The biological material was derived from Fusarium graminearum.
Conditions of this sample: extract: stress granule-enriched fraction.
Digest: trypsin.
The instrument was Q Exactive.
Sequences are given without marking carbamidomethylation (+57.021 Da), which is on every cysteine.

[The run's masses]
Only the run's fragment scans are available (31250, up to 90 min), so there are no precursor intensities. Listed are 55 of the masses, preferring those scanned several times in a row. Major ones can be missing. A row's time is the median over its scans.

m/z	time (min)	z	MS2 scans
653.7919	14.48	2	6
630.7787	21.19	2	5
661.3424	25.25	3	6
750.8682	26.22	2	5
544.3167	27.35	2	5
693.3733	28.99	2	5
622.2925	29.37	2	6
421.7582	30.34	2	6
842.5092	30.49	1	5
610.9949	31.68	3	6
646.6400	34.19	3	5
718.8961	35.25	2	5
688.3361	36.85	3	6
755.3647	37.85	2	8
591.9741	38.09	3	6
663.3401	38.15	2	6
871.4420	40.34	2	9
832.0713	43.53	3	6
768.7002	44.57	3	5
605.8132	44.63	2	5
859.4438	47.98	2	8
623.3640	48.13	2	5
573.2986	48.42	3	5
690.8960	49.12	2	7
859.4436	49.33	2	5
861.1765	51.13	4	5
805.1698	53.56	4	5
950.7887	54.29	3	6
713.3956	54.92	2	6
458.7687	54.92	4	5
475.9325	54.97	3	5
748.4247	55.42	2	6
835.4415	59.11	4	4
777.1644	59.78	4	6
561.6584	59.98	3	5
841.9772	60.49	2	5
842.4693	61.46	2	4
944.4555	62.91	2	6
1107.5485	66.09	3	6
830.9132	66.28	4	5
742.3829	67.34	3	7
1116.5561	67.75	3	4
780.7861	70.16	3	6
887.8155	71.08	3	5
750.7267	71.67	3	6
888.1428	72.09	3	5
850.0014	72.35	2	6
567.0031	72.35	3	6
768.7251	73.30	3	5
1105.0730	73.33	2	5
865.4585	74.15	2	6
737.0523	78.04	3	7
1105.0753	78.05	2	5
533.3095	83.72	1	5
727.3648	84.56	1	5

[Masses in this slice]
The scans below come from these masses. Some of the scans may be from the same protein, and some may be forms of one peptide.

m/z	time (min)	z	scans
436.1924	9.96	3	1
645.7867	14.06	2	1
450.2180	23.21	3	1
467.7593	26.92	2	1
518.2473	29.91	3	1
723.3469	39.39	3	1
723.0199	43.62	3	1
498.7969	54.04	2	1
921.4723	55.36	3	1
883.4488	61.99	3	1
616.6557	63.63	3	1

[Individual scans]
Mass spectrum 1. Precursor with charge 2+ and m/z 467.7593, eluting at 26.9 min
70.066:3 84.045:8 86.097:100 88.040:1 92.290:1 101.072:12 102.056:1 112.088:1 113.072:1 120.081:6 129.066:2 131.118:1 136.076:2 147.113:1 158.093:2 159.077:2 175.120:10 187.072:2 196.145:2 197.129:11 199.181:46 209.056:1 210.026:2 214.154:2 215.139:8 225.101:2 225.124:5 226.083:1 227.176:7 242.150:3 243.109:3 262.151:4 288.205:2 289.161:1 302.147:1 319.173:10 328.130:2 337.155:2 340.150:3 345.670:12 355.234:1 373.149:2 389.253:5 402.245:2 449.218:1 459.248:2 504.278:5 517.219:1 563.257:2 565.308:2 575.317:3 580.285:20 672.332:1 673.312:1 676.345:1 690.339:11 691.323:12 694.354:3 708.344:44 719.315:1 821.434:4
Match: LIQNFGSR, high, 99%
From: Ww domain-containing oxidoreductase (FUG_LOCUS386925, A0A2H3H917, Gibberella zeae)
Annotated peaks:
m/z 86.097: immonium L/I
m/z 199.181: a2
m/z 708.344: y6
m/z 580.285: y5
m/z 691.323: y6-NH3
m/z 101.072: immonium Q
m/z 345.670: y6-H2O++
m/z 690.339: y6-H2O
m/z 319.173: y3
m/z 175.120: y1
m/z 84.045: immonium Q-NH3
m/z 227.176: b2
m/z 120.081: immonium F
m/z 262.151: y2
m/z 821.434: y7
m/z 243.109: QN internal
m/z 242.150: IQ internal
m/z 158.093: y1-NH3
m/z 563.257: y5-NH3
m/z 214.154: IQ-CO internal
m/z 459.248: precursor-NH3++
m/z 302.147: y3-NH3
m/z 449.218: y4-NH3
m/z 112.088: immonium R-NH3
m/z 355.234: b3

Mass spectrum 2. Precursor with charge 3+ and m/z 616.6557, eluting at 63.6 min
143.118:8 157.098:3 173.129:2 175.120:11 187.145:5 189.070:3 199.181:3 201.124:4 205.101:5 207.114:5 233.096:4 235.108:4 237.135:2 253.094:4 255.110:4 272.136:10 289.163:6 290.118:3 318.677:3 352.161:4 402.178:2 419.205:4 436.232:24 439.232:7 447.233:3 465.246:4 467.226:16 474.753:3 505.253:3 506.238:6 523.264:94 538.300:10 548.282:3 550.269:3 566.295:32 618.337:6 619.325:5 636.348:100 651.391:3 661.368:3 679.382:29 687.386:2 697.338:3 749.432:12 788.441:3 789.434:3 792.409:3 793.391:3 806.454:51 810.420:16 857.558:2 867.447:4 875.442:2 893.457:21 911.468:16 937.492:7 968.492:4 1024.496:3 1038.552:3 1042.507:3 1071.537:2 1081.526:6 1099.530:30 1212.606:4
Match: TLDHVLMTMGILSFNR, high, 99%
From: Ww domain-containing oxidoreductase (FUG_LOCUS386925, A0A2H3H917, Gibberella zeae)
Annotated peaks:
m/z 636.348: y5
m/z 523.264: y4
m/z 806.454: y7
m/z 566.295: b5
m/z 1099.530: b10
m/z 679.382: b6
m/z 436.232: y3
m/z 893.457: b8-H2O
m/z 911.468: b8
m/z 810.420: b7
m/z 467.226: b4
m/z 749.432: y6
m/z 175.120: y1
m/z 272.136: y2-NH3
m/z 538.300: a5
m/z 937.492: y8
m/z 439.232: a4
m/z 506.238: y4-NH3
m/z 618.337: y5-H2O
m/z 1081.526: b10-H2O
m/z 289.163: y2
m/z 187.145: a2
m/z 619.325: y5-NH3
m/z 205.101: MT-CO internal
m/z 207.114: SF-CO internal
m/z 352.161: DHV internal
m/z 201.124: LS internal
m/z 419.205: y3-NH3
m/z 235.108: SF internal
m/z 233.096: MT internal
m/z 465.246: LDHV internal
m/z 253.094: DH internal
m/z 1212.606: b11
m/z 789.434: y7-NH3
m/z 1024.496: b9-H2O
m/z 548.282: b5-H2O
m/z 505.253: y4-H2O
m/z 1042.507: b9
m/z 792.409: b7-H2O
m/z 1038.552: y9
m/z 661.368: b6-H2O
m/z 290.118: TMG internal
m/z 788.441: y7-H2O
m/z 447.233: b8-H2O++
m/z 318.677: y5++
m/z 189.070: MG internal
m/z 550.269: b10++
m/z 237.135: HV internal
m/z 173.129: LS-CO internal
m/z 1071.537: a10

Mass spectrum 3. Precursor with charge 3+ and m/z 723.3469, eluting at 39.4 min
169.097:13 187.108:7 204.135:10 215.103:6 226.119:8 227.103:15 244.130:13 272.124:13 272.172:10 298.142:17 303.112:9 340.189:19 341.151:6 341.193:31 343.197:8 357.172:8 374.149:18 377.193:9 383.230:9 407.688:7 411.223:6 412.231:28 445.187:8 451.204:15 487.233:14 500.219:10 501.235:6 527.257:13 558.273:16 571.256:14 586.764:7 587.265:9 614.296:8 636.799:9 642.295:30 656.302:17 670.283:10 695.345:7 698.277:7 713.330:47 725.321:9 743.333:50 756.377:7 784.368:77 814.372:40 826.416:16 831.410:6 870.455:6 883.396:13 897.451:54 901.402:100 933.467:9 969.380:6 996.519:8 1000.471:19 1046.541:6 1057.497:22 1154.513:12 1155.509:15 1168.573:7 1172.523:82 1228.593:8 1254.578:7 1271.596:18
Match: APEICAAALVN[+0.9840]GVSASEDAHGK, fairly high, 90%
From: Ww domain-containing oxidoreductase (FUG_LOCUS386925, A0A2H3H917, Gibberella zeae)
Annotated peaks:
m/z 901.402: y9
m/z 1172.523: y12
m/z 784.368: b8
m/z 897.451: b9
m/z 743.333: y7
m/z 713.330: b7
m/z 814.372: y8
m/z 341.193: y3
m/z 642.295: b6
m/z 412.231: y4
m/z 1057.497: y11
m/z 340.189: PEI internal
m/z 1000.471: y10
m/z 374.149: CAAA internal
m/z 1271.596: y13
m/z 298.142: b3
m/z 656.302: y6
m/z 1155.509: y12-H2O iso1
m/z 227.103: PE internal
m/z 451.204: y9++
m/z 571.256: b5
m/z 527.257: y5
m/z 272.124: VN[+0.9840]G internal
m/z 169.097: b2
m/z 244.130: GVS internal
m/z 883.396: y9-H2O
m/z 1154.513: y12-H2O
m/z 500.219: PEIC internal
m/z 204.135: y2
m/z 303.112: CAA internal
m/z 587.265: y12++ iso1
m/z 383.230: a4
m/z 725.321: y7-H2O
m/z 996.519: b10
m/z 614.296: a6
m/z 226.119: GVS-H2O internal
m/z 187.108: y2-NH3
m/z 407.688: y8++
m/z 586.764: y12++
m/z 1168.573: b12
m/z 756.377: a8
m/z 215.103: VN[+0.9840] internal
m/z 411.223: b4

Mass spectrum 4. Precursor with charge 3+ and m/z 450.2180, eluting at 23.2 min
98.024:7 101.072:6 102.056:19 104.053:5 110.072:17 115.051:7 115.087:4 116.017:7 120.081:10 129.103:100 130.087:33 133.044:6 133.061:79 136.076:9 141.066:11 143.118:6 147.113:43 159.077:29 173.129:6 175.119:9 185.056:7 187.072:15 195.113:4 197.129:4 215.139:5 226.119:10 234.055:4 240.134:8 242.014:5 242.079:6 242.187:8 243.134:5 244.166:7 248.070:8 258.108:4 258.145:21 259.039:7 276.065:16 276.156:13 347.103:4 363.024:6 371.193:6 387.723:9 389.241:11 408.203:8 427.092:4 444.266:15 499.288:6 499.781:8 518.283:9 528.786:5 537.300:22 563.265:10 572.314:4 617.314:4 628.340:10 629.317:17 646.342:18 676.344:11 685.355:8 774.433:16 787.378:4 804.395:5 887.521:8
Match: DCGELKQEIEK, high, 99%
From: Ww domain-containing oxidoreductase (FUG_LOCUS386925, A0A2H3H917, Gibberella zeae)
Annotated peaks:
m/z 129.103: y1-H2O
m/z 147.113: y1
m/z 130.087: y1-NH3
m/z 537.300: y9++
m/z 258.145: y2-H2O
m/z 102.056: immonium E
m/z 646.342: y5
m/z 629.317: y5-NH3
m/z 774.433: y6
m/z 276.065: b2
m/z 444.266: y7++
m/z 276.156: y2
m/z 389.241: y3
m/z 387.723: y6++
m/z 518.283: y4
m/z 499.781: y8-H2O++
m/z 248.070: a2
m/z 887.521: y7
m/z 133.044: immonium C(cam)
m/z 101.072: immonium Q
m/z 499.288: ELKQ internal
m/z 371.193: QEI internal
m/z 528.786: y9-NH3++
m/z 347.103: CGE internal
m/z 617.314: y10++

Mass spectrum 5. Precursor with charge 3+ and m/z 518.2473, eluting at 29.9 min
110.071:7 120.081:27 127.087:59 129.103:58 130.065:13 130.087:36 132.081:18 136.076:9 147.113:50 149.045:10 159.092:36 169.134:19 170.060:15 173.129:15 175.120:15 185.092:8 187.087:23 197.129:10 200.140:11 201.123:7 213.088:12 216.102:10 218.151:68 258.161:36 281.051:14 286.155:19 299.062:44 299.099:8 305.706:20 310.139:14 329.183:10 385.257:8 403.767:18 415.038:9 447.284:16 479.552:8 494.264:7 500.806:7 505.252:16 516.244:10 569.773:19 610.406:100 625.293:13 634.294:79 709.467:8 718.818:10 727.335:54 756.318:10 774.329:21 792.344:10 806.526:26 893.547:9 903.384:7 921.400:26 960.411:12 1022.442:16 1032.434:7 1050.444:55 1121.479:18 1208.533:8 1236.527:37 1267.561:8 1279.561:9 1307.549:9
Match: VWEETREEFEAK, high, 99%
From: Ww domain-containing oxidoreductase (FUG_LOCUS386925, A0A2H3H917, Gibberella zeae)
Annotated peaks:
m/z 634.294: y10++
m/z 218.151: y2
m/z 129.103: y1-H2O
m/z 727.335: y11++
m/z 147.113: y1
m/z 159.092: immonium W
m/z 258.161: a2
m/z 130.087: y1-NH3
m/z 120.081: immonium F
m/z 569.773: y9++
m/z 286.155: b2
m/z 505.252: y8++
m/z 625.293: y10-H2O++
m/z 200.140: y2-H2O
m/z 329.183: y3-H2O
m/z 718.818: y11-NH3++
m/z 516.244: EETR internal
m/z 201.123: y2-NH3
m/z 494.264: y4

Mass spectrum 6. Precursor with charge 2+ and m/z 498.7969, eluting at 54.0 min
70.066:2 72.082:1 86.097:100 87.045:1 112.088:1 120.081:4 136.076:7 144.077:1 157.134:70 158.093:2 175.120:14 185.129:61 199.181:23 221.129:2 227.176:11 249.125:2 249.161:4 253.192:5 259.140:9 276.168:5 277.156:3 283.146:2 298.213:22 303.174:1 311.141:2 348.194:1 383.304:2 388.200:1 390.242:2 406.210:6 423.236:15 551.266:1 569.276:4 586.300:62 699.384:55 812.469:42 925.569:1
Match: ALLLYFTR, high, 99%
From: Ww domain-containing oxidoreductase (FUG_LOCUS386925, A0A2H3H917, Gibberella zeae)
Annotated peaks:
m/z 86.097: immonium L/I
m/z 157.134: a2
m/z 586.300: y4
m/z 185.129: b2
m/z 699.384: y5
m/z 812.469: y6
m/z 199.181: LL-CO internal
m/z 298.213: b3
m/z 423.236: y3
m/z 175.120: y1
m/z 227.176: LL internal
m/z 259.140: y2-NH3
m/z 136.076: immonium Y
m/z 406.210: y3-NH3
m/z 276.168: y2
m/z 569.276: y4-NH3
m/z 120.081: immonium F
m/z 249.161: LY-CO internal
m/z 277.156: LY internal
m/z 158.093: y1-NH3
m/z 283.146: YF-CO internal
m/z 390.242: LLY internal
m/z 249.125: FT internal
m/z 311.141: YF internal
m/z 221.129: FT-CO internal
m/z 112.088: immonium R-NH3

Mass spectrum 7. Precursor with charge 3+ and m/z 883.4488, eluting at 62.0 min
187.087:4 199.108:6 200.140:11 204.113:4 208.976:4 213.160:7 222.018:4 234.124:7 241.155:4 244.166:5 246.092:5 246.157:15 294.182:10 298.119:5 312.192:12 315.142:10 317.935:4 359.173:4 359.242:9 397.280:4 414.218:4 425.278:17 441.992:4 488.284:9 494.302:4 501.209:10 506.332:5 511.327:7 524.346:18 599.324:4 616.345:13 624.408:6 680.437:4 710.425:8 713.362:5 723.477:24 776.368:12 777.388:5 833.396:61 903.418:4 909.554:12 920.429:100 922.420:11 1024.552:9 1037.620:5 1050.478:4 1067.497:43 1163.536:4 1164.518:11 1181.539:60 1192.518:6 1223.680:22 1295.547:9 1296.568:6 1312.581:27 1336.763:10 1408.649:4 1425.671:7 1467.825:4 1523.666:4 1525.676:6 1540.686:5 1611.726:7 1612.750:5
Match: AKPTILVWQADLMNFSGCQEIAR, high, 99%
From: Ww domain-containing oxidoreductase (FUG_LOCUS386925, A0A2H3H917, Gibberella zeae)
Annotated peaks:
m/z 920.429: y8
m/z 833.396: y7
m/z 1181.539: y10
m/z 1067.497: y9
m/z 1312.581: y11
m/z 723.477: b7
m/z 1223.680: b11
m/z 524.346: PTILV internal
m/z 425.278: PTIL internal
m/z 246.157: y2
m/z 616.345: y5
m/z 312.192: PTI internal
m/z 776.368: y6
m/z 909.554: b8
m/z 1164.518: y10-NH3
m/z 200.140: b2
m/z 1336.763: b12
m/z 294.182: PTI-H2O internal
m/z 501.209: WQAD internal
m/z 359.242: y3
m/z 488.284: y4
m/z 1295.547: y11-NH3
m/z 710.425: PTILVW internal
m/z 213.160: LV internal
m/z 511.327: b5
m/z 1425.671: y12
m/z 1611.726: y14
m/z 199.108: PT internal
m/z 624.408: b6
m/z 1540.686: y13
m/z 1037.620: b9
m/z 246.092: MN internal
m/z 599.324: y5-NH3
m/z 1050.478: y9-NH3
m/z 414.218: VWQ internal
m/z 1467.825: b13
m/z 1523.666: y13-NH3
m/z 1408.649: y12-NH3
m/z 494.302: b5-NH3
m/z 359.173: LMN internal
m/z 1163.536: y10-H2O

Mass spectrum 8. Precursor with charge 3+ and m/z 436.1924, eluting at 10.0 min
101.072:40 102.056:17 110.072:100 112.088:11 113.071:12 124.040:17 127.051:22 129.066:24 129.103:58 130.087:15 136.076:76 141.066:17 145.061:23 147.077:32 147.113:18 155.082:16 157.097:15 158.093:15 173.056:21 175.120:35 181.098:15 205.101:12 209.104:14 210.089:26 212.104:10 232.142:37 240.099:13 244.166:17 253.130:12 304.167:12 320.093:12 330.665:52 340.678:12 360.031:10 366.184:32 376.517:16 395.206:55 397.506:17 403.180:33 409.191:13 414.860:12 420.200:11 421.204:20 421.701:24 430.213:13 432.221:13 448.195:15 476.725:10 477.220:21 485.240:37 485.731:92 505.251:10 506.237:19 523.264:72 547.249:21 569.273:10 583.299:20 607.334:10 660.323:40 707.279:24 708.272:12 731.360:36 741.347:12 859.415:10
Match: DGM[+15.9949]QQAHQYGR, high, 99%
From: Ww domain-containing oxidoreductase (FUG_LOCUS386925, A0A2H3H917, Gibberella zeae)
Annotated peaks:
m/z 110.072: immonium H
m/z 485.731: y8-NH3++
m/z 136.076: immonium Y
m/z 523.264: y4
m/z 395.206: y3
m/z 330.665: y5++
m/z 660.323: y5
m/z 101.072: immonium Q
m/z 232.142: y2
m/z 731.360: y6
m/z 175.120: y1
m/z 366.184: y6++
m/z 421.701: y7-NH3++
m/z 145.061: a2
m/z 173.056: b2
m/z 506.237: y4-NH3
m/z 158.093: y1-NH3
m/z 209.104: AH internal
m/z 430.213: y7++
m/z 414.860: precursor-CH4SO+++
m/z 320.093: b3
m/z 112.088: immonium R-NH3
m/z 505.251: y4-H2O
m/z 859.415: y7

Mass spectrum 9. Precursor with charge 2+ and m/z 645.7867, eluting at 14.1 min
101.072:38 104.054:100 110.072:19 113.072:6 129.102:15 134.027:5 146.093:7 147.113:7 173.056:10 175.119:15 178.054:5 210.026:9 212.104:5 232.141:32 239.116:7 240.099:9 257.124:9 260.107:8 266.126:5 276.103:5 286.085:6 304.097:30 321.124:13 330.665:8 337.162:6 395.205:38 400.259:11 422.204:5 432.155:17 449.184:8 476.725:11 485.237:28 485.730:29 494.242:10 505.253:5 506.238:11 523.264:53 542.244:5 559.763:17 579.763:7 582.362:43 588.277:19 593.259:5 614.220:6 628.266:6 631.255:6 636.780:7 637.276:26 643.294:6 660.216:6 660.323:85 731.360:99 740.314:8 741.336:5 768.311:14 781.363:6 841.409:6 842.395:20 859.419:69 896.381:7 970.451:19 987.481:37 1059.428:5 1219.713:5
Compared with scan 8, this peptide measures about 16.00 Da lighter. Recurring here: scan 8's y1, y2, y3, y4, y5, y5++, y6 and y7. Shifted by that mass: that scan's b3 to 304.097.
Match: DGMQQAHQYGR, high, 99%
From: Ww domain-containing oxidoreductase (FUG_LOCUS386925, A0A2H3H917, Gibberella zeae)
Annotated peaks:
m/z 104.054: immonium M
m/z 731.360: y6
m/z 660.323: y5
m/z 859.419: y7
m/z 523.264: y4
m/z 101.072: immonium Q
m/z 395.205: y3
m/z 987.481: y8
m/z 232.141: y2
m/z 304.097: b3
m/z 485.730: y8-NH3++
m/z 637.276: precursor-NH3++
m/z 842.395: y7-NH3
m/z 588.277: y10++
m/z 110.072: immonium H
m/z 970.451: y8-NH3
m/z 559.763: y9++
m/z 432.155: b4
m/z 175.119: y1
m/z 768.311: b7
m/z 506.238: y4-NH3
m/z 173.056: b2
m/z 494.242: y8++
m/z 257.124: QQ internal
m/z 330.665: y5++
m/z 260.107: MQ internal
m/z 740.314: a7
m/z 636.780: precursor-H2O++
m/z 579.763: y10-NH3++
m/z 643.294: y5-NH3
m/z 286.085: b3-H2O
m/z 631.255: b6
m/z 337.162: QAH internal
m/z 614.220: b6-NH3
m/z 276.103: a3
m/z 505.253: y4-H2O
m/z 1059.428: b9
m/z 266.126: HQ internal

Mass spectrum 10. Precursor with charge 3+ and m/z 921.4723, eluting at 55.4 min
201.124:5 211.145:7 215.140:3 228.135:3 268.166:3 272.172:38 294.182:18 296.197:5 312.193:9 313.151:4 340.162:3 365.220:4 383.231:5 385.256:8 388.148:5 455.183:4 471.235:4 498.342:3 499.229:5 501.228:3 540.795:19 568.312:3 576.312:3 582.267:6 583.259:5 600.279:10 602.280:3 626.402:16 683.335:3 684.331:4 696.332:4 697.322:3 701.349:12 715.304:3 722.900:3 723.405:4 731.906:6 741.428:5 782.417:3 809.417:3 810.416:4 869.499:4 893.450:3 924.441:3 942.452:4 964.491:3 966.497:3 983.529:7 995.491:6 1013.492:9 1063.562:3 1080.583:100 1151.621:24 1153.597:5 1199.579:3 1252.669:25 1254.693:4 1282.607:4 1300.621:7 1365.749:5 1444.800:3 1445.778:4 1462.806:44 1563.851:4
Match: VTINSADPGSAWTPLTAPNQDQLIPR, high, 99%
From: Ww domain-containing oxidoreductase (FUG_LOCUS386925, A0A2H3H917, Gibberella zeae)
Annotated peaks:
m/z 1080.583: y9
m/z 1462.806: y13
m/z 272.172: y2
m/z 1252.669: y11
m/z 1151.621: y10
m/z 540.795: y9++
m/z 294.182: TPL-H2O internal
m/z 626.402: y5
m/z 701.349: b7
m/z 600.279: PGSAWT internal
m/z 312.193: TPL internal
m/z 1013.492: b11
m/z 385.256: y3
m/z 983.529: y8
m/z 211.145: PL internal
m/z 1300.621: b13
m/z 995.491: b11-H2O
m/z 731.906: y13++
m/z 741.428: y6
m/z 499.229: PGSAW internal
m/z 296.197: b3-H2O
m/z 383.231: PLTA internal
m/z 388.148: NSAD internal
m/z 201.124: b2
m/z 1365.749: y12
m/z 313.151: PGSA internal
m/z 1282.607: b13-H2O
m/z 1563.851: y14
m/z 1445.778: y13-NH3
m/z 723.405: y13-H2O++ iso1
m/z 942.452: b10
m/z 696.332: PNQDQL internal
m/z 966.497: y8-NH3
m/z 924.441: b10-H2O
m/z 1063.562: y9-NH3
m/z 228.135: IN internal
m/z 576.312: y10++
m/z 1444.800: y13-H2O
m/z 498.342: y4
m/z 683.335: b7-H2O
m/z 340.162: PNQ internal
m/z 215.140: TI internal
m/z 568.312: b6-H2O
m/z 722.900: y13-H2O++
m/z 1199.579: b12

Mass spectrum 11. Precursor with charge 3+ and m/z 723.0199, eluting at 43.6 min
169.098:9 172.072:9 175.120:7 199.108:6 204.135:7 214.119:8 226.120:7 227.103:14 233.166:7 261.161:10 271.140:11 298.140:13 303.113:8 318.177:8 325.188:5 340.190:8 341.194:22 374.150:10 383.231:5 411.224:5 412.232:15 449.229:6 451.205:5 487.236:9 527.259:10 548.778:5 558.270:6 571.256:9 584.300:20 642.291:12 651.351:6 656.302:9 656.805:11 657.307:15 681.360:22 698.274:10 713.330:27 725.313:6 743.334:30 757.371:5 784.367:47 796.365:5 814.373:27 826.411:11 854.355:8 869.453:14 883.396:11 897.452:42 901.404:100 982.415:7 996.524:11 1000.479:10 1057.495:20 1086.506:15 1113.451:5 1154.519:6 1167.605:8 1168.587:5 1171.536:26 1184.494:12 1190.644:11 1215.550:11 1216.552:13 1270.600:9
Compared with scan 3, the neutral mass is about 0.98 Da lighter. Recurring here: that scan's y5, y6, y7, y8, y9, y9++, y10 and y11. Moved by the same mass: that scan's y12 to 1171.536, y13 to 1270.600.
Match: APEICAAALVNGVSASEDAHGK, fairly high, 90%; alternatively PAEICAAALVNGVSASEDAHGK, very low, 5%
The order of two neighbouring residues is in doubt.
From: Ww domain-containing oxidoreductase (FUG_LOCUS386925, A0A2H3H917, Gibberella zeae)
Annotated peaks (top candidate):
m/z 901.404: y9
m/z 784.367: b8
m/z 897.452: b9
m/z 743.334: y7
m/z 713.330: b7
m/z 814.373: y8
m/z 1171.536: y12
m/z 341.194: y3
m/z 1057.495: y11
m/z 412.232: y4
m/z 227.103: PE internal
m/z 869.453: a9
m/z 298.140: b3
m/z 642.291: b6
m/z 996.524: b10
m/z 883.396: y9-H2O
m/z 271.140: VNG internal
m/z 374.150: CAAA internal
m/z 527.259: y5
m/z 1000.479: y10
m/z 1270.600: y13
m/z 172.072: NG internal
m/z 571.256: b5
m/z 656.302: y6
m/z 169.098: b2
m/z 303.113: CAA internal
m/z 340.190: PEI internal
m/z 214.119: VN internal
m/z 204.135: y2
m/z 199.108: PE-CO internal
m/z 1154.519: y12-NH3
m/z 451.205: y9++
m/z 383.231: a4
m/z 411.224: b4
m/z 796.365: y8-H2O

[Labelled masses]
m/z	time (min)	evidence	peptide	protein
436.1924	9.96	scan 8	DGM[+15.9949]QQAHQYGR	Ww domain-containing oxidoreductase (A0A2H3H917)
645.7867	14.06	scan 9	DGMQQAHQYGR	Ww domain-containing oxidoreductase (A0A2H3H917)
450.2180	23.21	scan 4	DCGELKQEIEK	Ww domain-containing oxidoreductase (A0A2H3H917)
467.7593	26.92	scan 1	LIQNFGSR	Ww domain-containing oxidoreductase (A0A2H3H917)
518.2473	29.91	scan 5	VWEETREEFEAK	Ww domain-containing oxidoreductase (A0A2H3H917)
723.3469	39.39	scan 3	APEICAAALVN[+0.9840]GVSASEDAHGK	Ww domain-containing oxidoreductase (A0A2H3H917)
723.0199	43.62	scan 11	APEICAAALVNGVSASEDAHGK	Ww domain-containing oxidoreductase (A0A2H3H917)
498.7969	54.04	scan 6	ALLLYFTR	Ww domain-containing oxidoreductase (A0A2H3H917)
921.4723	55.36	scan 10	VTINSADPGSAWTPLTAPNQDQLIPR	Ww domain-containing oxidoreductase (A0A2H3H917)
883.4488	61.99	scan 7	AKPTILVWQADLMNFSGCQEIAR	Ww domain-containing oxidoreductase (A0A2H3H917)
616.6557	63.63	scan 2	TLDHVLMTMGILSFNR	Ww domain-containing oxidoreductase (A0A2H3H917)

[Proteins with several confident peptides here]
- Scans 1, 2, 3, 4, 5, 6, 7, 8, 9, 10 and 11: 9 peptides of Ww domain-containing oxidoreductase (FUG_LOCUS386925, A0A2H3H917, Gibberella zeae). These scans cover residues 87-97, 105-127, 134-149, 222-232, 235-242, 255-310 and 336-347 of its 359 residues.